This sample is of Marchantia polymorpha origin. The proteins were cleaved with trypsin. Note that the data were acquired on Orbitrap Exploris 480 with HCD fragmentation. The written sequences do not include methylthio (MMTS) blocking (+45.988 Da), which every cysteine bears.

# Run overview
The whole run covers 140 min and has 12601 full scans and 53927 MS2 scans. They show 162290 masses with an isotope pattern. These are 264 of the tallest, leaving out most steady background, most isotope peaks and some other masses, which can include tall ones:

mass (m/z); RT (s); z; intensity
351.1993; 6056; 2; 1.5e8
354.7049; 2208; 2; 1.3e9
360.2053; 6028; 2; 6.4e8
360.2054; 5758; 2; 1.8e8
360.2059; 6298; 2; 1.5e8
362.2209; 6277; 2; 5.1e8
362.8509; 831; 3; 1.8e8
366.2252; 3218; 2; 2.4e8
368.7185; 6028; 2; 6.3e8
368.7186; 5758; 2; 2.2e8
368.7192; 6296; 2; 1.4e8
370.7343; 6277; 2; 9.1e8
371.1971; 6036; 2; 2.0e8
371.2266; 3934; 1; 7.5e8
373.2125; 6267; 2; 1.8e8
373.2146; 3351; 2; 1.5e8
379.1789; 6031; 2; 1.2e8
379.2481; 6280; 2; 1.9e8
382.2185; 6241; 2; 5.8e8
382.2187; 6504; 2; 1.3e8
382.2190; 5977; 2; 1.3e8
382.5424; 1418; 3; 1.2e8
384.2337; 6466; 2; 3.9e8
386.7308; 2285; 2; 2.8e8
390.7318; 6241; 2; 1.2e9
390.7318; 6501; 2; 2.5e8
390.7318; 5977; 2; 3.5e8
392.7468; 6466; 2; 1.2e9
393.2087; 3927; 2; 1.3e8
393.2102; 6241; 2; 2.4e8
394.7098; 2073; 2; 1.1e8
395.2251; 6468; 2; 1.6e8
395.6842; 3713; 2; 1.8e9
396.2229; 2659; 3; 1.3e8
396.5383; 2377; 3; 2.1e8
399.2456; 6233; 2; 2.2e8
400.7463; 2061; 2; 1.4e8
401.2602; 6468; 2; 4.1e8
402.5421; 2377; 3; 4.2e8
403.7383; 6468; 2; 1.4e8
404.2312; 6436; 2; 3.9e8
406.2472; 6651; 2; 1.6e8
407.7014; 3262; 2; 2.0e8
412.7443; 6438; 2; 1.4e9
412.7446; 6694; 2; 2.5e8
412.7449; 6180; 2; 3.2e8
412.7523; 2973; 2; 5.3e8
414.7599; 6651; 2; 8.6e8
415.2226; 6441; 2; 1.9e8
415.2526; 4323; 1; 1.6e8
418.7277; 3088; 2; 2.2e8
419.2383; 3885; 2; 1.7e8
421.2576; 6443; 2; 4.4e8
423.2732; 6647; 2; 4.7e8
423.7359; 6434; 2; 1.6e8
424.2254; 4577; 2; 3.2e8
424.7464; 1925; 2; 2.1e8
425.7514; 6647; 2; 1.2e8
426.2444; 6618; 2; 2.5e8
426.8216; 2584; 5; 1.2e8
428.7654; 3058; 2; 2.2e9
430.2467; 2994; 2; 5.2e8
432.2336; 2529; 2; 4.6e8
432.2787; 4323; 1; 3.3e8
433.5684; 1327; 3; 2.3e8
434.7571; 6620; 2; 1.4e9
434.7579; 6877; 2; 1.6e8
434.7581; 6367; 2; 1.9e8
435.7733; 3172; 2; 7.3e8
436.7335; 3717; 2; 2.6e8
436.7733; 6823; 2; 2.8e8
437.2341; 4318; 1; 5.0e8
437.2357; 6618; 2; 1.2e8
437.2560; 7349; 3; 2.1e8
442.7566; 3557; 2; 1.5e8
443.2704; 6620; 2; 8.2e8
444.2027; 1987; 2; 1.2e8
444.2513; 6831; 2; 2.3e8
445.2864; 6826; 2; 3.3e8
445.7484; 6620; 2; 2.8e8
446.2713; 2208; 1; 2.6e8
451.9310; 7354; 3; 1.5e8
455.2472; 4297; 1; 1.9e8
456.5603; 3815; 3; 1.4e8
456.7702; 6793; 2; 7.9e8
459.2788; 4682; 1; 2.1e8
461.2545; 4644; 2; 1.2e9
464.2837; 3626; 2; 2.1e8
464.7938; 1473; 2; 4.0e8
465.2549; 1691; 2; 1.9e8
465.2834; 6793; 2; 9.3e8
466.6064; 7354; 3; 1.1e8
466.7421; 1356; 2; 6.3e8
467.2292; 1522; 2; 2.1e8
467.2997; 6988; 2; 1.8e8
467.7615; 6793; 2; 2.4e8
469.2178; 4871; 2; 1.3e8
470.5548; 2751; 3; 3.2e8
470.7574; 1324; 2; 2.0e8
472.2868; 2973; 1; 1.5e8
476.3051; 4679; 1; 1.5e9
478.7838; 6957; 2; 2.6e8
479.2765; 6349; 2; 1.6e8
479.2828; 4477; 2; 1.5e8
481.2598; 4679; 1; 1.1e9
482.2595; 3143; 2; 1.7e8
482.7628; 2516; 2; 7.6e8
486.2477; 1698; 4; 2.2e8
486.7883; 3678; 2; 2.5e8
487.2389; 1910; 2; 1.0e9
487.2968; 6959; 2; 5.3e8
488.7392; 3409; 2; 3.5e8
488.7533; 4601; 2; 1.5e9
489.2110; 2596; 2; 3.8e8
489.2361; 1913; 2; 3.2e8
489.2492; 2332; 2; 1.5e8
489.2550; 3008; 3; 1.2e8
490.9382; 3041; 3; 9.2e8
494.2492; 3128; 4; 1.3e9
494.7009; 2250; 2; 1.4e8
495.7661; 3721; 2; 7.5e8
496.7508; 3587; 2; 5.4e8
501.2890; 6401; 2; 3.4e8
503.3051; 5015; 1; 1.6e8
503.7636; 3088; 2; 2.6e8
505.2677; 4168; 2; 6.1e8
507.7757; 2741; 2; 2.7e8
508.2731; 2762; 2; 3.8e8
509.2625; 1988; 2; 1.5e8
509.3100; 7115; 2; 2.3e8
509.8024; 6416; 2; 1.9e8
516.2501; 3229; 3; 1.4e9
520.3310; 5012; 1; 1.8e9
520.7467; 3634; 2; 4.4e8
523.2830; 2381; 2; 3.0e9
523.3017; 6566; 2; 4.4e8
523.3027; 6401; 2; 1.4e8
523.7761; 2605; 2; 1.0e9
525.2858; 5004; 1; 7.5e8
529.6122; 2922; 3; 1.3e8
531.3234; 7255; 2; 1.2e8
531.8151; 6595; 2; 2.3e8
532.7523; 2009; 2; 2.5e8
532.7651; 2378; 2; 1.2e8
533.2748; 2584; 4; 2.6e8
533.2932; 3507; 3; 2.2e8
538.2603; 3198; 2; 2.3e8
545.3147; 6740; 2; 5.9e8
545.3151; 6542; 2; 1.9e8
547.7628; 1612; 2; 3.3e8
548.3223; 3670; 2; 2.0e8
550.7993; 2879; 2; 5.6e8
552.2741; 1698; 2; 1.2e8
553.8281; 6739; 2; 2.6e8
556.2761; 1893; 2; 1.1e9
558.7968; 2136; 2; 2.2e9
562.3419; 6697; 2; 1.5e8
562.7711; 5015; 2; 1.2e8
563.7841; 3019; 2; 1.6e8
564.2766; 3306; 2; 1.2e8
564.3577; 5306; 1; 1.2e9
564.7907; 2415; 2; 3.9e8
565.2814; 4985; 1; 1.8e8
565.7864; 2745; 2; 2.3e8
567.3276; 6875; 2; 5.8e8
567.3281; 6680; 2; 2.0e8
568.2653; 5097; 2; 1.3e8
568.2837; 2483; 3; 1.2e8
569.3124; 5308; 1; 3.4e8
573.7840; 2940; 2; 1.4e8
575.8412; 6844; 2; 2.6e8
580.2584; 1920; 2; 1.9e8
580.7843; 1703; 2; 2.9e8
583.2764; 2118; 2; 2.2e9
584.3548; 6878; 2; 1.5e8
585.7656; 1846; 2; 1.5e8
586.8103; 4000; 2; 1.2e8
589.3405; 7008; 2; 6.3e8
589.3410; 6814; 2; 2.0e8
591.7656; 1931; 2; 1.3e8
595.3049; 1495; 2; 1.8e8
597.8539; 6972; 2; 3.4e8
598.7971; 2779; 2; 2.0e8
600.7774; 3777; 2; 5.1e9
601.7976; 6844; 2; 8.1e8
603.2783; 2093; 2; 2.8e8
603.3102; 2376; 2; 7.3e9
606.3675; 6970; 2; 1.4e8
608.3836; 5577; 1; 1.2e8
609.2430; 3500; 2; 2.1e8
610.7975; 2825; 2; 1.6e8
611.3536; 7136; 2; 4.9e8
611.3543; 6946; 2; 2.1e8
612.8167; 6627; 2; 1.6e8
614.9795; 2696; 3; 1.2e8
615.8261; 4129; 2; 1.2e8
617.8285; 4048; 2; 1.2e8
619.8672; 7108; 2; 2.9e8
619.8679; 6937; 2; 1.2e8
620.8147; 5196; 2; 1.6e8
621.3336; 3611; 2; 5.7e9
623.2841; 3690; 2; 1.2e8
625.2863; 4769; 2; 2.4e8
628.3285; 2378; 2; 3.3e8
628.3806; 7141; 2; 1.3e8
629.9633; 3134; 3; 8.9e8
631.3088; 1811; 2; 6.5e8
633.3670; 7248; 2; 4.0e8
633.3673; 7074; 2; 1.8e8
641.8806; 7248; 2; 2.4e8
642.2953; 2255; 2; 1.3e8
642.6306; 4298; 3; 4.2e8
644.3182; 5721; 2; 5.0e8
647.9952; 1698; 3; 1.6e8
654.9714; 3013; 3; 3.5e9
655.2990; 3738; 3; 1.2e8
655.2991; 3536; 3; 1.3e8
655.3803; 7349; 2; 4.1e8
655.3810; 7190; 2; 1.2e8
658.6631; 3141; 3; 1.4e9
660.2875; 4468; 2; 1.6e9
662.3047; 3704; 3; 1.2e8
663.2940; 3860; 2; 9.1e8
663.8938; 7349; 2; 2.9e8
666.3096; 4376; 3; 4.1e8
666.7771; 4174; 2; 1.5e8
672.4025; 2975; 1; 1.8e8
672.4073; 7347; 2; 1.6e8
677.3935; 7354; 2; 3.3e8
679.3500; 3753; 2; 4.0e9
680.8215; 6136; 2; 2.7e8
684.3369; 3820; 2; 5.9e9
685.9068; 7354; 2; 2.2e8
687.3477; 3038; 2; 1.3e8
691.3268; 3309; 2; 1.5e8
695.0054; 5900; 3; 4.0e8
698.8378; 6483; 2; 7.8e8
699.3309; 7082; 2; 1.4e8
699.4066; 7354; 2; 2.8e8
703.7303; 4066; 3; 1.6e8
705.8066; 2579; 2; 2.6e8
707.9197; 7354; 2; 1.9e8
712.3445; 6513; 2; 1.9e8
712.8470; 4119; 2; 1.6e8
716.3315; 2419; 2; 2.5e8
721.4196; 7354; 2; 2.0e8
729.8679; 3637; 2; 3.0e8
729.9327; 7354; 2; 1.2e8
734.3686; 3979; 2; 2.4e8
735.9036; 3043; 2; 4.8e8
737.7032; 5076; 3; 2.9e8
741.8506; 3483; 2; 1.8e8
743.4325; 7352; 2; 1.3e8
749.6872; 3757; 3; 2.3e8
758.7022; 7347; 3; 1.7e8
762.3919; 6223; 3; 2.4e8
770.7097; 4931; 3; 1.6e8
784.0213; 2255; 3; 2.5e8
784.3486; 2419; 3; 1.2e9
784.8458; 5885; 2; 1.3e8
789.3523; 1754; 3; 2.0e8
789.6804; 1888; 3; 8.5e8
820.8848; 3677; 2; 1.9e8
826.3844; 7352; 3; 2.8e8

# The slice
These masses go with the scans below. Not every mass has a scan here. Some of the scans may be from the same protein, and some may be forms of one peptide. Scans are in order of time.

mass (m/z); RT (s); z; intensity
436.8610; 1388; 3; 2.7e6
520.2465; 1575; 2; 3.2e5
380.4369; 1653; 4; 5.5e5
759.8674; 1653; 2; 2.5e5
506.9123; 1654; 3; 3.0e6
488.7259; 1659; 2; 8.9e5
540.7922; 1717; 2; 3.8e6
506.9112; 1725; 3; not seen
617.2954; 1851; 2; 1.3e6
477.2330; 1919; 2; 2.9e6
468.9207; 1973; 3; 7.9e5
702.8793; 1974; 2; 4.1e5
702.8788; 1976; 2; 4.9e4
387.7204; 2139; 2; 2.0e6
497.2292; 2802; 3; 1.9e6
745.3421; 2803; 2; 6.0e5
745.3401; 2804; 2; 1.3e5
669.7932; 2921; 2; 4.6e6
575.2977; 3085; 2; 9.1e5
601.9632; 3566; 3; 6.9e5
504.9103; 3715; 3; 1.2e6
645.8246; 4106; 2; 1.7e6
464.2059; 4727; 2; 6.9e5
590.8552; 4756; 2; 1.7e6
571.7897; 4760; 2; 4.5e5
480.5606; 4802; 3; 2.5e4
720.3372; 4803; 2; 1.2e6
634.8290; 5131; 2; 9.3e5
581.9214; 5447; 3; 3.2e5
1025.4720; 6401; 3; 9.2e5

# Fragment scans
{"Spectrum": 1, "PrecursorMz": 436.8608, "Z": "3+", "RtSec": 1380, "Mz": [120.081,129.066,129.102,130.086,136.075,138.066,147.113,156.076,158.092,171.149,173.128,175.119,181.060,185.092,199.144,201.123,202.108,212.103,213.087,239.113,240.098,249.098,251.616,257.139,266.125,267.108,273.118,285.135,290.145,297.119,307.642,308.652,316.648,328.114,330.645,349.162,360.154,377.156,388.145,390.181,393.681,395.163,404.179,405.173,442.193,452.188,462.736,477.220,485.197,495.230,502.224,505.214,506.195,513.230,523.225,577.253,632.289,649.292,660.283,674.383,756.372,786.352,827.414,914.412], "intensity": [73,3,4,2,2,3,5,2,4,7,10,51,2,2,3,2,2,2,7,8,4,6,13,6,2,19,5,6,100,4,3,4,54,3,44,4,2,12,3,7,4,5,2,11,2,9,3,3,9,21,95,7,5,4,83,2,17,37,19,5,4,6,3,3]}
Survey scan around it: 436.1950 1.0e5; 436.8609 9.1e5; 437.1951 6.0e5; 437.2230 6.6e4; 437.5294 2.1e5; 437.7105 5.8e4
Peak identities: 175.119 y1, 290.145 y2, 405.173 y3, 502.224 y4, 251.616 y4 2+, 649.292 y5, 786.352 y6, 393.681 y6 2+, 914.412 y8, 267.108 b2, 395.163 b3, 452.188 b4, 523.225 b5, 660.283 b6, 330.645 b6 2+, 404.179 b7 2+, 158.092 y1-NH3, 273.118 y2-NH3, 388.145 y3-NH3, 485.197 y4-NH3, 577.253 y10-H2O 2+, 249.098 b2-H2O, 377.156 b3-H2O, 505.214 b5-H2O, 506.195 b5-NH3, 239.113 a2, 495.230 a5, 632.289 a6, 129.066 int GA, 185.092 int PD-CO, 213.087 int PD, 257.139 int HF-CO, 266.125 int GAH, 285.135 int HF, 328.114 int PDD, 360.154 int FPD, 120.081 immonium F
Call: HEQGAHFPDDR, 99%

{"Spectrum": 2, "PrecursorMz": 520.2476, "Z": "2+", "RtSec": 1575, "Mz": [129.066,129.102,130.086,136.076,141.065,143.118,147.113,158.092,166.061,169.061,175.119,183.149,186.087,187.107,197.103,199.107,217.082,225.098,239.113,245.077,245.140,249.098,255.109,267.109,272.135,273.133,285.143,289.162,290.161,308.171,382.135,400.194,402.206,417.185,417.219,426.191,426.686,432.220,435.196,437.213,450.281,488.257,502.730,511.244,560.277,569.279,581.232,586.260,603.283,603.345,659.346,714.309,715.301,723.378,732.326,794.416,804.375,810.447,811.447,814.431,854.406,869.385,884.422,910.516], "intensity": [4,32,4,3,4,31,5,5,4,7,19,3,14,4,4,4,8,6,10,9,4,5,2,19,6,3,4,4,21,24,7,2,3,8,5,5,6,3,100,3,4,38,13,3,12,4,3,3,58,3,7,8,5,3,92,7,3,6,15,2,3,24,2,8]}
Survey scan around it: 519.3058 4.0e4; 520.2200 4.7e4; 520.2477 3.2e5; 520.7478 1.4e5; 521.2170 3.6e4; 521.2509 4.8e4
Peak identities: 175.119 y1, 289.162 y2, 417.219 y3, 488.257 y4, 603.283 y5, 732.326 y6, 869.385 y7, 435.196 y7 2+, 308.171 b3, 437.213 b4, 158.092 y1-NH3, 272.135 y2-NH3, 400.194 y3-NH3, 586.260 y5-NH3, 714.309 y6-H2O, 715.301 y6-NH3, 426.191 y7-H2O 2+, 426.686 y7-NH3 2+, 290.161 b3-H2O, 143.118 a2, 511.244 prec-H2O 2+, 217.082 int ED-CO, 239.113 int HE-CO, 245.077 int ED, 249.098 int HE-H2O, 267.109 int HE, 382.135 int HED
Call: GIHEDAQNR, 99%

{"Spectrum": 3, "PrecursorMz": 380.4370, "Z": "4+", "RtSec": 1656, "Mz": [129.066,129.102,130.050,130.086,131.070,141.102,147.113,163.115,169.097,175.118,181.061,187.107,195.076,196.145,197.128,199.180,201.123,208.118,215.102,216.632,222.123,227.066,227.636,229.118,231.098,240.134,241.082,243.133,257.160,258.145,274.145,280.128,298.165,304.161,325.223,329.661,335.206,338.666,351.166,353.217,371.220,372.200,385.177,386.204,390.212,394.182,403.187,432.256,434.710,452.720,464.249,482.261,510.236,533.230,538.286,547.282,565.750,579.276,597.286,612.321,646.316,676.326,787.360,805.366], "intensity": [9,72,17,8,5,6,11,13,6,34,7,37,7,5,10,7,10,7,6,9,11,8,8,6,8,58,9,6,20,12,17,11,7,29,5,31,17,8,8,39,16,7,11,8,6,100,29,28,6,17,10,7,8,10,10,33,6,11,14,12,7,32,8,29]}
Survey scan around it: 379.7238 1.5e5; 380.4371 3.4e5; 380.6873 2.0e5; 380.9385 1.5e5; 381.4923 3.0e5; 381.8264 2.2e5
Peak identities: 175.118 y1, 304.161 y2, 432.256 y3, 216.632 y3 2+, 547.282 y4, 274.145 y4 2+, 676.326 y5, 338.666 y5 2+, 805.366 y6, 403.187 y6 2+, 452.720 y7 2+, 510.236 y8 2+, 258.145 b2, 208.118 y3-NH3 2+, 329.661 y5-H2O 2+, 787.360 y6-H2O, 394.182 y6-H2O 2+, 565.750 y9-H2O 2+, 240.134 b2-H2O, 353.217 b3-H2O, 482.261 b4-H2O, 597.286 b5-H2O, 187.107 int DV-CO, 201.123 int VE-CO, 215.102 int DV, 229.118 int VE, 243.133 int IE
Call: EKIEDVEEDKER, 99%

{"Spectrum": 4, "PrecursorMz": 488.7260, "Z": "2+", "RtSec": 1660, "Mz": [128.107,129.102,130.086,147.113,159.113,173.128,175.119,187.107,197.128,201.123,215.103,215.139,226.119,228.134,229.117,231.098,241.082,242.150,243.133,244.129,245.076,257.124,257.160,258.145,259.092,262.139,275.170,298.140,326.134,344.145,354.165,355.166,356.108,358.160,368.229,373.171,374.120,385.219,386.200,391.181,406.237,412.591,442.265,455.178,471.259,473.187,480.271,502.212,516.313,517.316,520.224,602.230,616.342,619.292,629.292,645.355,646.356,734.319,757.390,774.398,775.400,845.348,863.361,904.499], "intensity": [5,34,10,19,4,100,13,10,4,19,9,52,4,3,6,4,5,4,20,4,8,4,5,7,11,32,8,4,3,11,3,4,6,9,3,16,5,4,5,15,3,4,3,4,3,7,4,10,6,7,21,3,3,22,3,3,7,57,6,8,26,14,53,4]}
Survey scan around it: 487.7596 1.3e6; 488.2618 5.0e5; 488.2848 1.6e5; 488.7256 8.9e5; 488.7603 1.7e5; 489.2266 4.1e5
Peak identities: 147.113 y1, 262.139 y2, 391.181 y3, 520.224 y4, 619.292 y5, 734.319 y6, 863.361 y7, 243.133 b2, 358.160 b3, 129.102 y1-H2O, 130.086 y1-NH3, 244.129 y2-H2O, 373.171 y3-H2O, 502.212 y4-H2O, 845.348 y7-H2O, 215.139 a2, 187.107 int DV-CO, 201.123 int VE-CO, 215.103 int DV, 229.117 int VE, 231.098 int EE-CO, 241.082 int EE-H2O, 245.076 int ED, 259.092 int EE, 326.134 int EDV-H2O, 344.145 int EDV, 356.108 int EED-H2O, 374.120 int EED, 473.187 int EDVE
Call: IEDVEEDK, 99%

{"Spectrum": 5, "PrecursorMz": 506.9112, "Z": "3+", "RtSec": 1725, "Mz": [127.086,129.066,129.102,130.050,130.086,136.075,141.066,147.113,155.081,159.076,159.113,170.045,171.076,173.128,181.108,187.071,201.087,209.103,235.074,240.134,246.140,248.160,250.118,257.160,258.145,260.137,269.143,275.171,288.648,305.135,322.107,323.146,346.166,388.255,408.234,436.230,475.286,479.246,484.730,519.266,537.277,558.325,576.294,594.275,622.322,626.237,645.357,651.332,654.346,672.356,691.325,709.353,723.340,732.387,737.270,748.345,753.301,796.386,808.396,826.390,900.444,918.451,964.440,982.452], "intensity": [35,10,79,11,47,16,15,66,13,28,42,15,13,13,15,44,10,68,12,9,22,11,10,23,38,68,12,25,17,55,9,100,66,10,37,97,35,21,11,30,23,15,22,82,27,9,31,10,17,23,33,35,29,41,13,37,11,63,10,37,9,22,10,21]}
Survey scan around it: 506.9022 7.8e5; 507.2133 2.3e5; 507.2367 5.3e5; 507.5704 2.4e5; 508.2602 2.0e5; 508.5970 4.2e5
Peak identities: 147.113 y1, 275.171 y2, 388.255 y3, 475.286 y4, 622.322 y5, 709.353 y6, 796.386 y7, 982.452 y9, 209.103 b2, 323.146 b3, 436.230 b4, 537.277 b5, 269.143 b5 2+, 723.340 b7, 129.102 y1-H2O, 130.086 y1-NH3, 257.160 y2-H2O, 258.145 y2-NH3, 558.325 y5-CH4SO, 645.357 y6-CH4SO, 732.387 y7-CH4SO, 918.451 y9-CH4SO, 964.440 y9-H2O, 305.135 b3-H2O, 519.266 b5-H2O, 260.137 b5-H2O 2+, 576.294 b6-H2O, 288.648 b6-H2O 2+, 181.108 a2, 408.234 a4, 141.066 int TG-H2O, 159.076 int TG, 187.071 int GE, 235.074 int SM(+15.99), 322.107 int SSM(+15.99)
Call: HANLTGESSM(+15.99)SLQK, 99%

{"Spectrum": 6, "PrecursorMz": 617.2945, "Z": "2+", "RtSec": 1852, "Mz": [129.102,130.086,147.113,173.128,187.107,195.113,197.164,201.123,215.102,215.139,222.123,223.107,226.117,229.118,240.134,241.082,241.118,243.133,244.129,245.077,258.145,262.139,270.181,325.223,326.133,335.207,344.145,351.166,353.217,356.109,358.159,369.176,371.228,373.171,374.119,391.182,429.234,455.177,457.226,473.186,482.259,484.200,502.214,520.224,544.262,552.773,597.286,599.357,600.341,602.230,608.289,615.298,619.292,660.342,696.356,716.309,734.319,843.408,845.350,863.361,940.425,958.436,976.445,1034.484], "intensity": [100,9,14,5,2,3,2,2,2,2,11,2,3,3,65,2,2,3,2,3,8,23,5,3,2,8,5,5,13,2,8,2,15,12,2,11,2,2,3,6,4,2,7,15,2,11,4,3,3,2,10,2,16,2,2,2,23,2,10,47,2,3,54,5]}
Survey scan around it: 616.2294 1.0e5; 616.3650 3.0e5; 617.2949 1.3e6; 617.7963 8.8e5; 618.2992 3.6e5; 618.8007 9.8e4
Compared with scan 4, this peptide measures about 257.14 Da heavier. Shared peaks include that scan's y1, y2, y3, y4, y5, y6 and y7. Moved by the same mass: that scan's b3 to 615.298 (b5 here).
Peak identities: 147.113 y1, 262.139 y2, 391.182 y3, 520.224 y4, 619.292 y5, 734.319 y6, 863.361 y7, 976.445 y8, 552.773 y9 2+, 258.145 b2, 371.228 b3, 615.298 b5, 843.408 b7, 129.102 y1-H2O, 130.086 y1-NH3, 244.129 y2-H2O, 373.171 y3-H2O, 502.214 y4-H2O, 716.309 y6-H2O, 845.350 y7-H2O, 958.436 y8-H2O, 544.262 y9-NH3 2+, 240.134 b2-H2O, 241.118 b2-NH3, 353.217 b3-H2O, 482.259 b4-H2O, 597.286 b5-H2O, 696.356 b6-H2O, 608.289 prec-H2O 2+, 187.107 int DV-CO, 201.123 int VE-CO, 215.102 int DV, 215.139 int IE-CO, 229.118 int VE, 243.133 int IE, 245.077 int ED, 326.133 int EDV-H2O, 344.145 int EDV, 356.109 int EED-H2O, 358.159 int IED, 374.119 int EED, 457.226 int IEDV, 473.186 int EDVE
Call: EKIEDVEEDK, 99%

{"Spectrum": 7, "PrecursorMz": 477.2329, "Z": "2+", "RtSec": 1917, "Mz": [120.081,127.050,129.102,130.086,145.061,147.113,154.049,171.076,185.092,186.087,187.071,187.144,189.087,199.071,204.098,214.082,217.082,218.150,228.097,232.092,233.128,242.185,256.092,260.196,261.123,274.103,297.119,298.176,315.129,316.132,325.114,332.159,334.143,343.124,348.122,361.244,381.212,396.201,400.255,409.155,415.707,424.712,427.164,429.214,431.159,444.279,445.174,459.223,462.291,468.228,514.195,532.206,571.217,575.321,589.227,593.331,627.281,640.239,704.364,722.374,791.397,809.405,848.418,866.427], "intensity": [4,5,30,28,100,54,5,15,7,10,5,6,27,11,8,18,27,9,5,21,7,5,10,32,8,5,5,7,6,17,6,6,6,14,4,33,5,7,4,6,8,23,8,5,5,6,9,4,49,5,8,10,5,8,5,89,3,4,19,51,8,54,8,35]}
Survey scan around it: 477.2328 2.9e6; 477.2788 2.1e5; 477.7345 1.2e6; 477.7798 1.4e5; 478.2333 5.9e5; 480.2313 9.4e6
Peak identities: 147.113 y1, 260.196 y2, 361.244 y3, 462.291 y4, 593.331 y5, 722.374 y6, 809.405 y7, 866.427 y8, 145.061 b2, 232.092 b3, 129.102 y1-H2O, 130.086 y1-NH3, 242.185 y2-H2O, 444.279 y4-H2O, 575.321 y5-H2O, 704.364 y6-H2O, 791.397 y7-H2O, 396.201 y7-H2O 2+, 848.418 y8-H2O, 424.712 y8-H2O 2+, 127.050 b2-H2O, 214.082 b3-H2O, 343.124 b4-H2O, 204.098 a3, 468.228 prec-H2O 2+, 189.087 int SE-CO, 199.071 int SE-H2O, 217.082 int SE, 256.092 int GSE-H2O, 274.103 int GSE, 316.132 int MTT-H2O, 334.143 int MTT, 348.122 int SEM
Call: SGSEMTTLK, 99%

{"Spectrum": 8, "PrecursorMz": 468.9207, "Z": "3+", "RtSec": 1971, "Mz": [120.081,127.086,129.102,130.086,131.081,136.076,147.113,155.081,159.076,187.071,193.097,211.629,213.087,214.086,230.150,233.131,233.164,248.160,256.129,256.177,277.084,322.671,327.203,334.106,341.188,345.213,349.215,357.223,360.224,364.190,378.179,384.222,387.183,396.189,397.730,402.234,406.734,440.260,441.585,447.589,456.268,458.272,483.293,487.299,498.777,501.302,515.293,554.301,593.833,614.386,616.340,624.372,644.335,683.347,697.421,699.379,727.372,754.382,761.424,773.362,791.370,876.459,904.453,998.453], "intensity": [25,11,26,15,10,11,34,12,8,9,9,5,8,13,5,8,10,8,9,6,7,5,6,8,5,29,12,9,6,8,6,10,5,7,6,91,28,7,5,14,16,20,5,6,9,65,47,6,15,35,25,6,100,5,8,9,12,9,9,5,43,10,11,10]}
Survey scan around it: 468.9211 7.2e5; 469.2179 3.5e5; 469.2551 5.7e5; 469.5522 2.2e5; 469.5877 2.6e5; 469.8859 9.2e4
Peak identities: 147.113 y1, 248.160 y2, 345.213 y3, 402.234 y4, 501.302 y5, 614.386 y6, 761.424 y7, 256.177 b2, 357.223 b3, 458.272 b4, 515.293 b5, 644.335 b6, 322.671 b6 2+, 791.370 b7, 396.189 b7 2+, 904.453 b8, 129.102 y1-H2O, 130.086 y1-NH3, 230.150 y2-H2O, 327.203 y3-H2O, 384.222 y4-H2O, 483.293 y5-H2O, 697.421 y7-CH4SO, 120.081 b2-NH3 2+, 440.260 b4-H2O, 727.372 b7-CH4SO, 773.362 b7-H2O, 387.183 b7-H2O 2+, 487.299 a5, 616.340 a6, 876.459 a8, 447.589 prec-CH4SO 3+, 127.086 int GP-CO, 131.081 int TG-CO, 155.081 int GP, 159.076 int TG, 187.071 int GE, 256.129 int GPT, 277.084 int EM(+15.99), 334.106 int GEM(+15.99)
Call: RVTTGEM(+15.99)IVGPTK, 99%

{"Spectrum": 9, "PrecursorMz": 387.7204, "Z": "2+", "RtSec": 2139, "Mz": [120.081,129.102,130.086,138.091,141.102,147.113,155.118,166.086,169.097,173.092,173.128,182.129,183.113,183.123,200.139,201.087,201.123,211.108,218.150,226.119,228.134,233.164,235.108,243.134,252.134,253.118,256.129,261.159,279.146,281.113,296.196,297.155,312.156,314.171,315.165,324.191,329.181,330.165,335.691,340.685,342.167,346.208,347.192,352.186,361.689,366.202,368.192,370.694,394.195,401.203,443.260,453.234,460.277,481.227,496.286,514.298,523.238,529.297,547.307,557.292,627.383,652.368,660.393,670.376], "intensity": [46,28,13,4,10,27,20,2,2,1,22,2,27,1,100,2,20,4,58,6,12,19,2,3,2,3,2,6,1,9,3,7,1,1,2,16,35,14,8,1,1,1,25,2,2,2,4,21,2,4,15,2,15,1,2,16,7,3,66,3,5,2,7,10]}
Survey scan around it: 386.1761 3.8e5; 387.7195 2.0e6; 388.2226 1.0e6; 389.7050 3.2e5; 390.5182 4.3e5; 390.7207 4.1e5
Peak identities: 147.113 y1, 218.150 y2, 347.192 y3, 460.277 y4, 547.307 y5, 660.393 y6, 228.134 b2, 315.165 b3, 557.292 b5, 129.102 y1-H2O, 130.086 y1-NH3, 201.123 y2-NH3, 329.181 y3-H2O, 330.165 y3-NH3, 529.297 y5-H2O, 211.108 b2-NH3, 297.155 b3-H2O, 200.139 a2, 173.092 int EA-CO, 201.087 int EA, 243.134 int IE, 314.171 int IEA, 401.203 int SIEA
Call: NLSIEAK, 98%

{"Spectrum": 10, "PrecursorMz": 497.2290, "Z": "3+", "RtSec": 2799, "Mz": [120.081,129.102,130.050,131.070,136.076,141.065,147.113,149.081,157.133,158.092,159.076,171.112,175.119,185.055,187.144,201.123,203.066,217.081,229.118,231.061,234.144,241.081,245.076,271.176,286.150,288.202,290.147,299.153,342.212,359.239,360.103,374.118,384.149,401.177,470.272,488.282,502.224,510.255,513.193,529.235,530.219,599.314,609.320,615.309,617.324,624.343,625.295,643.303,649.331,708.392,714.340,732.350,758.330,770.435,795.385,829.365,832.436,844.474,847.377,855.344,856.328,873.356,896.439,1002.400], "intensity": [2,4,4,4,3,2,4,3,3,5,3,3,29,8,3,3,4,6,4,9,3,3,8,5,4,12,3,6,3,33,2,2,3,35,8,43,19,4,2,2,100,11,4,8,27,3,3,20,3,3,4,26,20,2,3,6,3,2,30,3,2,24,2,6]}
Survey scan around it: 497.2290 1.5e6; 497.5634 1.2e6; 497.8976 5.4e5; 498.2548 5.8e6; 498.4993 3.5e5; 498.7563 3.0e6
Peak identities: 175.119 y1, 288.202 y2, 359.239 y3, 488.282 y4, 617.324 y5, 732.350 y6, 847.377 y7, 286.150 b2, 401.177 b3, 530.219 b4, 643.303 b5, 758.330 b6, 873.356 b7, 1002.400 b8, 158.092 y1-NH3, 271.176 y2-NH3, 342.212 y3-NH3, 470.272 y4-H2O, 599.314 y5-H2O, 714.340 y6-H2O, 829.365 y7-H2O, 384.149 b3-NH3, 513.193 b4-NH3, 625.295 b5-H2O, 855.344 b7-H2O, 856.328 b7-NH3, 502.224 a4, 615.309 a5, 201.123 int ID-CO, 203.066 int DD-CO, 217.081 int ED-CO, 229.118 int ID, 231.061 int DD, 245.076 int ED, 360.103 int DDE, 374.118 int EDE
Call: REDEIDDEEALR, 99%

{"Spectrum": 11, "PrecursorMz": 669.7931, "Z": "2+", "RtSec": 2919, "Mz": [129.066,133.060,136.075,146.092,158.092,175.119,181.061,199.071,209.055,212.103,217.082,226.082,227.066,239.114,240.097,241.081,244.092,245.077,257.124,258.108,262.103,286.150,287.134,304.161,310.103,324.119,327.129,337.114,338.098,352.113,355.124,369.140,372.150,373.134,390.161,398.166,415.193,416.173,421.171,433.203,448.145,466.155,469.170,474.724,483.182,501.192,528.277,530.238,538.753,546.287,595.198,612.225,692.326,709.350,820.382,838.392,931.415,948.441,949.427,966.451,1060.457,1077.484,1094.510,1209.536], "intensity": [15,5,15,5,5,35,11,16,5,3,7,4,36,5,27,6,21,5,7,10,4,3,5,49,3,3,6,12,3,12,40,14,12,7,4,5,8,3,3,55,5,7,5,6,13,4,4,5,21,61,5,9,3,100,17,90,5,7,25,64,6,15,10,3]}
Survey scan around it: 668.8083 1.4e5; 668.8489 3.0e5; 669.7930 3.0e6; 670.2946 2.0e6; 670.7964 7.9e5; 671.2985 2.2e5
Peak identities: 175.119 y1, 304.161 y2, 433.203 y3, 546.287 y4, 709.350 y5, 838.392 y6, 966.451 y7, 1094.510 y8, 1209.536 y9, 245.077 b2, 373.134 b3, 501.192 b4, 158.092 y1-NH3, 286.150 y2-H2O, 287.134 y2-NH3, 415.193 y3-H2O, 416.173 y3-NH3, 528.277 y4-H2O, 692.326 y5-NH3, 820.382 y6-H2O, 948.441 y7-H2O, 949.427 y7-NH3, 474.724 y7-H2O 2+, 1077.484 y8-NH3, 538.753 y8-H2O 2+, 227.066 b2-H2O, 355.124 b3-H2O, 483.182 b4-H2O, 612.225 b5-H2O, 217.082 a2, 240.097 int QE-H2O, 244.092 int DQ, 257.124 int QQ, 258.108 int QE, 372.150 int DQQ, 421.171 int QEY, 136.075 immonium Y
Call: EDQQEYLEER, 99%

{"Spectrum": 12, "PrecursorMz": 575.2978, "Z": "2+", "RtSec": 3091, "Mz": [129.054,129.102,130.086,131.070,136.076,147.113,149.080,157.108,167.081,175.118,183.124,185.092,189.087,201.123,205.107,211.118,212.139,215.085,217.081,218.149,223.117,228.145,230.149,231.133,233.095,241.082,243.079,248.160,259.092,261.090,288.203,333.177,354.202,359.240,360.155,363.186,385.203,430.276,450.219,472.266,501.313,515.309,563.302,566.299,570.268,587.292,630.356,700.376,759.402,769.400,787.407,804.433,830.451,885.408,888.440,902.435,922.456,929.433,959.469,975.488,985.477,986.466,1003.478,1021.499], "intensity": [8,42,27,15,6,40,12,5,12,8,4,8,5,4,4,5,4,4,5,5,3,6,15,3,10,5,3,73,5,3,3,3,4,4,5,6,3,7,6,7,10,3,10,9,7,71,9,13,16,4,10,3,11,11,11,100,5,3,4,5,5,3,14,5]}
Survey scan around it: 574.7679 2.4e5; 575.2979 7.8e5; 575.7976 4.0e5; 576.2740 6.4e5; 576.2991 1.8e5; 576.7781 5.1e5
Peak identities: 147.113 y1, 248.160 y2, 363.186 y3, 450.219 y4, 563.302 y5, 922.456 y8, 228.145 b2, 472.266 b4, 587.292 b5, 700.376 b6, 787.407 b7, 902.435 b8, 1003.478 b9, 129.102 y1-H2O, 130.086 y1-NH3, 230.149 y2-H2O, 231.133 y2-NH3, 211.118 b2-NH3, 570.268 b5-NH3, 769.400 b7-H2O, 385.203 b7-H2O 2+, 885.408 b8-NH3, 985.477 b9-H2O, 975.488 a9, 189.087 int DT-CO, 201.123 int LS, 217.081 int DT, 360.155 int PFD
Call: RAPFDLSDTK, 99%

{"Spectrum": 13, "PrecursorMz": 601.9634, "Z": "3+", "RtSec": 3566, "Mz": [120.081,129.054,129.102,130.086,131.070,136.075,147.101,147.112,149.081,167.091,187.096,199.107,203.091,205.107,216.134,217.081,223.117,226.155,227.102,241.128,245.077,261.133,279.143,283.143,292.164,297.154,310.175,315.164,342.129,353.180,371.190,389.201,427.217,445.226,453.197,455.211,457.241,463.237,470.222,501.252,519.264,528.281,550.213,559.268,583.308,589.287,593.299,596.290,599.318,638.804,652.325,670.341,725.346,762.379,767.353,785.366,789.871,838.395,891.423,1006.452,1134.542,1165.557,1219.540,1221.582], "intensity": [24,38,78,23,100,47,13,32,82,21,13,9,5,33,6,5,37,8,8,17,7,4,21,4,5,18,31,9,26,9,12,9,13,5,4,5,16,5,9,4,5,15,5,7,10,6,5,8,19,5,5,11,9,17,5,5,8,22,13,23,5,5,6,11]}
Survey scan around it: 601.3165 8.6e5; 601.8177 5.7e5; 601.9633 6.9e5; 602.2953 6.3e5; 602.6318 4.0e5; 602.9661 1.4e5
Peak identities: 147.112 y1, 310.175 y2, 457.241 y3, 528.281 y4, 599.318 y5, 762.379 y6, 891.423 y7, 1006.452 y8, 1134.542 y9, 1221.582 y10, 725.346 y12 2+, 789.871 y13 2+, 838.395 y14 2+, 226.155 b2, 470.222 b4, 583.308 b5, 670.341 b6, 638.804 b11 2+, 129.102 y1-H2O, 130.086 y1-NH3, 292.164 y2-H2O, 559.268 y9-NH3 2+, 453.197 b4-NH3, 227.102 b4-NH3 2+, 652.325 b6-H2O, 596.290 prec-NH3 3+, 342.129 int PED, 455.211 int PEDI, 120.081 immonium F, 136.075 immonium Y
Call: KPEDISKDEYAAFYK, 99%

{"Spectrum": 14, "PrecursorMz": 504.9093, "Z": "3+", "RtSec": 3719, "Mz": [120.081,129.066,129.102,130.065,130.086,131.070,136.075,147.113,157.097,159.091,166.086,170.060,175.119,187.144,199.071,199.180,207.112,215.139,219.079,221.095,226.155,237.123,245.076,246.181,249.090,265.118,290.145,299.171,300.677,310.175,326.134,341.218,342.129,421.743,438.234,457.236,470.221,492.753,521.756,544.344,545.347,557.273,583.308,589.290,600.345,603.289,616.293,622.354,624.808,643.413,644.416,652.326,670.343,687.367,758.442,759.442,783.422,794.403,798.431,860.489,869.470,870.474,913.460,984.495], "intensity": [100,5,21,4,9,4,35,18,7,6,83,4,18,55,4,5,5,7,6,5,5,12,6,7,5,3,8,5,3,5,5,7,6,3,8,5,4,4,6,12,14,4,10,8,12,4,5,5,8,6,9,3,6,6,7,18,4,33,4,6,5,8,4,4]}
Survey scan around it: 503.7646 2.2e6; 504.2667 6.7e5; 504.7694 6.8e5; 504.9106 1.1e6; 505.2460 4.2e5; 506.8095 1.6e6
Against scan 13, this peptide measures about 291.16 Da lighter. Shared peaks include scan 13's b2, b4, b5 and b6. Moved by the same mass: that scan's y4 to 237.123 (y2 here).
Peak identities: 166.086 y1, 237.123 y2, 226.155 b2, 470.221 b4, 583.308 b5, 670.343 b6, 798.431 b7, 913.460 b8, 457.236 b8 2+, 521.756 b9 2+, 603.289 b10 2+, 652.326 b6-H2O, 342.129 int PED, 120.081 immonium F, 136.075 immonium Y
Call: KPEDISKDEYAAF, 99%

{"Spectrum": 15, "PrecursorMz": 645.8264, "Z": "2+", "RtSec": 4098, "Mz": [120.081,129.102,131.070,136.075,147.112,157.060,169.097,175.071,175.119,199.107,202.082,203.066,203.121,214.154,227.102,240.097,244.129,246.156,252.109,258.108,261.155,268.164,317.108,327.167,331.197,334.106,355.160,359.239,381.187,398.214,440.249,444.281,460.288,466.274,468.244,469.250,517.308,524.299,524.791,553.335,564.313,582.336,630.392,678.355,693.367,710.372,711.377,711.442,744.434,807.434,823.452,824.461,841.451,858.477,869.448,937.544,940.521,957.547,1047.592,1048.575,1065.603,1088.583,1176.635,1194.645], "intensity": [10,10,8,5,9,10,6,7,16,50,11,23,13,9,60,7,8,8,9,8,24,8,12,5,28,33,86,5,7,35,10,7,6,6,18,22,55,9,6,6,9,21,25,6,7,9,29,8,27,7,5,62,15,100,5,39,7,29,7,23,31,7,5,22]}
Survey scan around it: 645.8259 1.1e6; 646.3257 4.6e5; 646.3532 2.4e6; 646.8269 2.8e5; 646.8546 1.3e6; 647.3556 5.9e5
Peak identities: 175.119 y1, 246.156 y2, 359.239 y3, 460.288 y4, 517.308 y5, 630.392 y6, 744.434 y7, 858.477 y8, 957.547 y9, 1088.583 y10, 203.066 b2, 334.106 b3, 841.451 y8-NH3, 940.521 y9-NH3, 175.071 a2
Call: SDMVNNLGTIAR, 99%

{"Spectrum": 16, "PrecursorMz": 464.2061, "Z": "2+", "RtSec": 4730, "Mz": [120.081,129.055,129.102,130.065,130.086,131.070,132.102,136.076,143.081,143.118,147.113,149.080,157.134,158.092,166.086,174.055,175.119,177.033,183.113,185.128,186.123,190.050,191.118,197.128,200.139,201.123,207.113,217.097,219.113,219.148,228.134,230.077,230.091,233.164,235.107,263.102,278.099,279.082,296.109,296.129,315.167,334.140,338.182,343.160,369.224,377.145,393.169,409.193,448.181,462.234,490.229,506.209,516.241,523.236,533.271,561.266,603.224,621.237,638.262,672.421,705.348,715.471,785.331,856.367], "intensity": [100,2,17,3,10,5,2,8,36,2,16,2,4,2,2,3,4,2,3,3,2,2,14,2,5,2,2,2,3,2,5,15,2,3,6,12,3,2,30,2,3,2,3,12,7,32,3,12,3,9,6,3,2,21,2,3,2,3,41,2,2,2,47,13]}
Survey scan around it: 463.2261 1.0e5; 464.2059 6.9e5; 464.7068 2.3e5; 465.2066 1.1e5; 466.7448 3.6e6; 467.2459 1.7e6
Peak identities: 147.113 y1, 296.109 y2, 409.193 y3, 523.236 y4, 638.262 y5, 785.331 y6, 393.169 y6 2+, 856.367 y7, 143.081 b2, 129.102 y1-H2O, 130.086 y1-NH3, 278.099 y2-H2O, 279.082 y2-NH3, 506.209 y4-NH3, 621.237 y5-NH3, 191.118 int AF-CO, 200.139 int NL-CO, 219.113 int AF, 228.134 int NL, 230.077 int DN, 235.107 int FD-CO, 263.102 int FD, 334.140 int AFD, 343.160 int DNL, 377.145 int FDN, 448.181 int AFDN, 490.229 int FDNL, 120.081 immonium F
Call: AAFDNLCK, 99%

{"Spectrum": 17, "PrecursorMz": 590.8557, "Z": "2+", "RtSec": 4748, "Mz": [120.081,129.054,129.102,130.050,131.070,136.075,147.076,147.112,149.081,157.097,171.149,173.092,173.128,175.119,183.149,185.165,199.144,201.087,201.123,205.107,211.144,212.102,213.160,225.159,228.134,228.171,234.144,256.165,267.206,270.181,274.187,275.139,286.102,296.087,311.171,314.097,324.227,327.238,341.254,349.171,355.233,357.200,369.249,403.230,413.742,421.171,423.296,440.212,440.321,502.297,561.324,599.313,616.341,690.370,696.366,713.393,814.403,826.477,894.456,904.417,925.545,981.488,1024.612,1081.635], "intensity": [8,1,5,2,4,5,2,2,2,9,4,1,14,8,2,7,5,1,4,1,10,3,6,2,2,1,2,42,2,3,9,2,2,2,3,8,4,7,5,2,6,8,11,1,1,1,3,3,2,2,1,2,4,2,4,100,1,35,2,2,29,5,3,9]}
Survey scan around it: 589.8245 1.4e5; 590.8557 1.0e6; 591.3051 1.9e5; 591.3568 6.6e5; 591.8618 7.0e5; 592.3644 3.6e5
Peak identities: 175.119 y1, 274.187 y2, 403.230 y3, 502.297 y4, 616.341 y5, 713.393 y6, 357.200 y6 2+, 826.477 y7, 413.742 y7 2+, 925.545 y8, 1024.612 y9, 1081.635 y10, 157.097 b2, 256.165 b3, 355.233 b4, 599.313 y5-NH3, 696.366 y6-NH3, 129.102 a2, 228.171 a3, 327.238 a4, 171.149 int VV-CO, 183.149 int LP-CO, 185.165 int VL-CO, 199.144 int VV, 211.144 int LP, 212.102 int PN, 213.160 int VL, 311.171 int PNV, 369.249 int GVVL, 440.212 int PNVE
Call: VGVVLPNVEVR, 99%

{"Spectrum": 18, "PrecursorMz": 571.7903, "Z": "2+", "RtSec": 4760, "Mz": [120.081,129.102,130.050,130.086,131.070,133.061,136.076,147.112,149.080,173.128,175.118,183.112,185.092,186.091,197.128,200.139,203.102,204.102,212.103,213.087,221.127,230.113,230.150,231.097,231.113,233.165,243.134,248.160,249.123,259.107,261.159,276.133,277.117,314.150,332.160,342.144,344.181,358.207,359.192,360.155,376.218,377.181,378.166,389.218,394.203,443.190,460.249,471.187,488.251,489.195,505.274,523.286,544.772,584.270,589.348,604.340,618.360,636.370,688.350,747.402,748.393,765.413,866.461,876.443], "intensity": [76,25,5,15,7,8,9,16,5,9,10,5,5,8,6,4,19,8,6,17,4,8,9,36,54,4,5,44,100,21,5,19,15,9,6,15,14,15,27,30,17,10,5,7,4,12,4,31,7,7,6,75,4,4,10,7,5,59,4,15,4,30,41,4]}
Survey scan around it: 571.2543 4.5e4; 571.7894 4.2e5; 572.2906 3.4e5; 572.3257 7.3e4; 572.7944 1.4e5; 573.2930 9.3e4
Peak identities: 147.112 y1, 248.160 y2, 376.218 y3, 523.286 y4, 636.370 y5, 765.413 y6, 866.461 y7, 277.117 b2, 378.166 b3, 129.102 y1-H2O, 130.086 y1-NH3, 230.150 y2-H2O, 358.207 y3-H2O, 359.192 y3-NH3, 505.274 y4-H2O, 618.360 y5-H2O, 747.402 y6-H2O, 748.393 y6-NH3, 259.107 b2-H2O, 360.155 b3-H2O, 489.195 b4-H2O, 249.123 a2, 203.102 int TE-CO, 212.103 int QT-H2O, 213.087 int TE-H2O, 230.113 int QT, 231.097 int TE, 233.165 int IF-CO, 243.134 int EI, 261.159 int IF, 276.133 int FQ, 344.181 int TEI, 377.181 int FQT, 389.218 int IFQ, 120.081 immonium F
Call: EFTEIFQTK, 99%

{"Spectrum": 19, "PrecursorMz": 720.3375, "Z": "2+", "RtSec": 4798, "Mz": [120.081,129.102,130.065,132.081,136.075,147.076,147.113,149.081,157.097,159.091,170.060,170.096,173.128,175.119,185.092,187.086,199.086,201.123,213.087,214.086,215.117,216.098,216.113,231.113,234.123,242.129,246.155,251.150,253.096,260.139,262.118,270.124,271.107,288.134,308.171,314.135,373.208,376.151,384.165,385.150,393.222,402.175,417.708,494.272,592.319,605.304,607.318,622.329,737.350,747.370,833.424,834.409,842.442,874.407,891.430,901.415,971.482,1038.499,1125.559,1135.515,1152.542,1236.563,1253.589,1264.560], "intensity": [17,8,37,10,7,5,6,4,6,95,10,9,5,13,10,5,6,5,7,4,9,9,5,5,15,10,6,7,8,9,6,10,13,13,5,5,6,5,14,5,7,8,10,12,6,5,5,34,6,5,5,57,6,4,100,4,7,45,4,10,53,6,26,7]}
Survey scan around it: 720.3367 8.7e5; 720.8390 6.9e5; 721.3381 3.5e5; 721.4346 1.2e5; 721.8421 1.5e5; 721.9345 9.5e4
Peak identities: 175.119 y1, 246.155 y2, 393.222 y3, 494.272 y4, 622.329 y5, 737.350 y6, 834.409 y7, 417.708 y7 2+, 891.430 y8, 1038.499 y9, 1152.542 y10, 1253.589 y11, 288.134 b2, 402.175 b3, 605.304 y5-NH3, 874.407 y8-NH3, 1135.515 y10-NH3, 1236.563 y11-NH3, 270.124 b2-H2O, 384.165 b3-H2O, 385.150 b3-NH3, 260.139 a2, 185.092 int PD-CO, 213.087 int PD, 216.098 int TN, 234.123 int NF-CO, 262.118 int NF, 120.081 immonium F, 159.091 immonium W
Call: WTNFGPDQTFAR, 99%

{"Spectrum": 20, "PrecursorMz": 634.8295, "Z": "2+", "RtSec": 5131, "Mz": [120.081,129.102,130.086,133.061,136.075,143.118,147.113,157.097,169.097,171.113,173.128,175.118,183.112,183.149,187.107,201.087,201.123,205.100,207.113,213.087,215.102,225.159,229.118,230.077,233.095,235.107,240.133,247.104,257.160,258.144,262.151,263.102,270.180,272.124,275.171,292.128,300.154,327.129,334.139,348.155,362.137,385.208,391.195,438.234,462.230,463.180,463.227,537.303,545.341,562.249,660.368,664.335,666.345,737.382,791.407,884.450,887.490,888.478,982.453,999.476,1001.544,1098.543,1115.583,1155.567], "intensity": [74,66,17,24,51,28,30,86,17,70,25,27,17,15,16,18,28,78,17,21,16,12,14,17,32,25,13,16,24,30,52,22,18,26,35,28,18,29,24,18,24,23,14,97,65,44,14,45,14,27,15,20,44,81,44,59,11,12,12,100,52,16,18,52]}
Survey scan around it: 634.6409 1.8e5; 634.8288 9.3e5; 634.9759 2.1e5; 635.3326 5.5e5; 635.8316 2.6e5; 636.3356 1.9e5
Peak identities: 147.113 y1, 275.171 y2, 438.234 y3, 537.303 y4, 666.345 y5, 737.382 y6, 884.450 y7, 999.476 y8, 1098.543 y9, 1155.567 y10, 171.113 b2, 270.180 b3, 385.208 b4, 129.102 y1-H2O, 130.086 y1-NH3, 257.160 y2-H2O, 258.144 y2-NH3, 982.453 y8-NH3, 143.118 a2, 157.097 int GV, 187.107 int VD-CO, 201.087 int AE, 201.123 int EV-CO, 215.102 int VD, 229.118 int EV, 235.107 int DF-CO, 263.102 int DF, 272.124 int GVD, 292.128 int YQ, 300.154 int AEV, 334.139 int DFA, 348.155 int FAE, 391.195 int VYQ, 463.180 int DFAE, 120.081 immonium F, 136.075 immonium Y
Call: LGVDFAEVYQK, 99%

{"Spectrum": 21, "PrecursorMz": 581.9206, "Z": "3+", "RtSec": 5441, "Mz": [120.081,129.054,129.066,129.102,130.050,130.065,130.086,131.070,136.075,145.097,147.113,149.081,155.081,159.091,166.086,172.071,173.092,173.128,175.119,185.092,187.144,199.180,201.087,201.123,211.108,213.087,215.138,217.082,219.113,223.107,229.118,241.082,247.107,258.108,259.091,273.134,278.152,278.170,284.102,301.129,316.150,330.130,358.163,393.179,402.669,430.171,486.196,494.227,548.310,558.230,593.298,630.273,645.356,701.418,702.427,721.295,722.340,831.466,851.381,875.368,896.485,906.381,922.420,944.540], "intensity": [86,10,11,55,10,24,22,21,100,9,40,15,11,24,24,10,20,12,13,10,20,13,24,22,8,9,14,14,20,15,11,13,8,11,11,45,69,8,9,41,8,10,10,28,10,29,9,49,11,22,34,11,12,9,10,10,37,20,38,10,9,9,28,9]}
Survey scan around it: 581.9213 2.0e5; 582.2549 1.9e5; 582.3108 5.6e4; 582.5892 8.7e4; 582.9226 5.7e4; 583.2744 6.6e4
Peak identities: 147.113 y1, 278.152 y2, 393.179 y3, 494.227 y4, 593.298 y5, 722.340 y6, 851.381 y7, 922.420 y8, 301.129 b2, 430.171 b3, 558.230 b4, 721.295 b5, 129.102 y1-H2O, 130.086 y1-NH3, 284.102 b2-NH3, 875.368 b7-H2O, 273.134 a2, 145.097 int TA-CO, 155.081 int TA-H2O, 173.092 int TA, 173.128 int VT-CO, 201.087 int AE, 201.123 int VT, 211.108 int EV-H2O, 217.082 int TD, 229.118 int EV, 241.082 int EE-H2O, 258.108 int EQ, 259.091 int EE, 316.150 int VTD, 330.130 int AEE, 358.163 int EEV, 136.075 immonium Y, 159.091 immonium W
Call: NWEQYTAEEVTDMK, 99%

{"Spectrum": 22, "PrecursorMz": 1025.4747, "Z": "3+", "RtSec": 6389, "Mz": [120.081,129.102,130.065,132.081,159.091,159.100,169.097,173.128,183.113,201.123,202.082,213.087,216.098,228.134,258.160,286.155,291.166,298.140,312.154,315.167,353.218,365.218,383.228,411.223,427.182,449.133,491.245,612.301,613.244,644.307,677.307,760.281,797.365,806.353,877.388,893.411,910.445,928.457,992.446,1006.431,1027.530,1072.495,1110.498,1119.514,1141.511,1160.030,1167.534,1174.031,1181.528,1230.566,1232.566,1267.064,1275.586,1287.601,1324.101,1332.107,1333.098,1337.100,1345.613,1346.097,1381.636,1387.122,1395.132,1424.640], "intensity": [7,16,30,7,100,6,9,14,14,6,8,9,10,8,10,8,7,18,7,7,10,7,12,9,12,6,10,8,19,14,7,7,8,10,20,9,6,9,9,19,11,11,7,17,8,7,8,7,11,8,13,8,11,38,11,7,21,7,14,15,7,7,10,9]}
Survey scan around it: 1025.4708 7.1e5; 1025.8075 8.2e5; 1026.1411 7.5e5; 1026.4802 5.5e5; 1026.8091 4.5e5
Peak identities: 291.166 y3, 491.245 y5, 677.307 y7, 806.353 y8, 877.388 y9, 1006.431 y10, 1119.514 y11, 1287.601 y13, 644.307 y13 2+, 928.457 b9, 1027.530 b10, 129.102 y1-H2O, 353.218 b4-H2O, 910.445 b9-H2O, 312.154 int VPD, 411.223 int VPDV, 427.182 int PDVD, 449.133 int DADM(+15.99), 613.244 int PDVDAD
Call: LGLSIDEEAVPDVDADM(+15.99)PALEAEADAEGSK via the M+1 peak, 90%

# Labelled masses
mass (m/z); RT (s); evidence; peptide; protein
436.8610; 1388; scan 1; HEQGAHFPDDR; Phospholipase D (A0A176W3I9)
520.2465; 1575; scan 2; GIHEDAQNR; Histidine kinase/HSP90-like ATPase domain-containing protein (A0A176VW23)
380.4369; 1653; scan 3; EKIEDVEEDKER; Histidine kinase/HSP90-like ATPase domain-containing protein (A0A176VW23)
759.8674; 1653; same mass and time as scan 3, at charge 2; EKIEDVEEDKER; Histidine kinase/HSP90-like ATPase domain-containing protein (A0A176VW23)
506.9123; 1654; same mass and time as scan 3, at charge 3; EKIEDVEEDKER; Histidine kinase/HSP90-like ATPase domain-containing protein (A0A176VW23)
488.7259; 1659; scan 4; IEDVEEDK; Histidine kinase/HSP90-like ATPase domain-containing protein (A0A176VW23)
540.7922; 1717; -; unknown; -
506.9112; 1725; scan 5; HANLTGESSM(+15.99)SLQK; ABC transporter domain-containing protein (A0AAF6B6N5)
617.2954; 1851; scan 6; EKIEDVEEDK; Histidine kinase/HSP90-like ATPase domain-containing protein (A0A176VW23)
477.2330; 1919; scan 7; SGSEMTTLK; Histidine kinase/HSP90-like ATPase domain-containing protein (A0A176VW23)
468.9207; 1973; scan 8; RVTTGEM(+15.99)IVGPTK; ABC transporter domain-containing protein (A0AAF6B6N5)
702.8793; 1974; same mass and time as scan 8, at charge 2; RVTTGEM(+15.99)IVGPTK; ABC transporter domain-containing protein (A0AAF6B6N5)
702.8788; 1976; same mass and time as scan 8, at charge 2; RVTTGEM(+15.99)IVGPTK; ABC transporter domain-containing protein (A0AAF6B6N5)
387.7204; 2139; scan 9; NLSIEAK; ABC transporter domain-containing protein (A0AAF6B6N5)
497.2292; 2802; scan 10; REDEIDDEEALR; ABC transporter domain-containing protein (A0AAF6B6N5)
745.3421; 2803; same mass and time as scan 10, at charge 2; REDEIDDEEALR; ABC transporter domain-containing protein (A0AAF6B6N5)
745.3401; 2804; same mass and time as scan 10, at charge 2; REDEIDDEEALR; ABC transporter domain-containing protein (A0AAF6B6N5)
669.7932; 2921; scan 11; EDQQEYLEER; Histidine kinase/HSP90-like ATPase domain-containing protein (A0A176VW23)
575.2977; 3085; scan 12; RAPFDLSDTK; Histidine kinase/HSP90-like ATPase domain-containing protein (A0A176VW23)
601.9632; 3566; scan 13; KPEDISKDEYAAFYK; Histidine kinase/HSP90-like ATPase domain-containing protein (A0A176VW23)
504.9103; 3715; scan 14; KPEDISKDEYAAF; Histidine kinase/HSP90-like ATPase domain-containing protein (A0A176VW23)
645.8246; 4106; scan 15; SDMVNNLGTIAR; Histidine kinase/HSP90-like ATPase domain-containing protein (A0A176VW23)
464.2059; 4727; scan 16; AAFDNLCK; Histidine kinase/HSP90-like ATPase domain-containing protein (A0A176VW23)
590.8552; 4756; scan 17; VGVVLPNVEVR; ABC transporter domain-containing protein (A0AAF6B6N5)
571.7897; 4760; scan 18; EFTEIFQTK; ABC transporter domain-containing protein (A0AAF6B6N5)
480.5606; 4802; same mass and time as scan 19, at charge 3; WTNFGPDQTFAR; ABC transporter domain-containing protein (A0AAF6B6N5)
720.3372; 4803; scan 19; WTNFGPDQTFAR; ABC transporter domain-containing protein (A0AAF6B6N5)
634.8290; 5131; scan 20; LGVDFAEVYQK; ABC transporter domain-containing protein (A0AAF6B6N5)
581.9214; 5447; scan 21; NWEQYTAEEVTDMK; Phospholipase D (A0A176W3I9)
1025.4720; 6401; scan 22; LGLSIDEEAVPDVDADM(+15.99)PALEAEADAEGSK via the M+1 peak; Histidine kinase/HSP90-like ATPase domain-containing protein (A0A176VW23)

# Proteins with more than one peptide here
- Scans 1 and 21: 2 peptides of Phospholipase D (AXG93_492s1150, A0A176W3I9). These scans cover residues 16-26 and 837-850 of its 895 residues.
- Scans 2, 3, 4, 6, 7, 11, 12, 13, 14, 15, 16 and 22: 12 peptides of Histidine kinase/HSP90-like ATPase domain-containing protein (AXG93_523s1080, A0A176VW23). These scans cover residues 218-229, 310-319, 361-372, 397-411, 443-452, 545-553, 567-575, 663-670 and 791-820 of its 825 residues.
- Scans 5, 8, 9, 10, 17, 18, 19 and 20: 8 peptides of ABC transporter domain-containing protein (Mp_4g05490, A0AAF6B6N5). These scans cover residues 48-59, 64-75, 149-159, 162-168, 370-382, 499-507, 833-846 and 1203-1213 of its 1525 residues.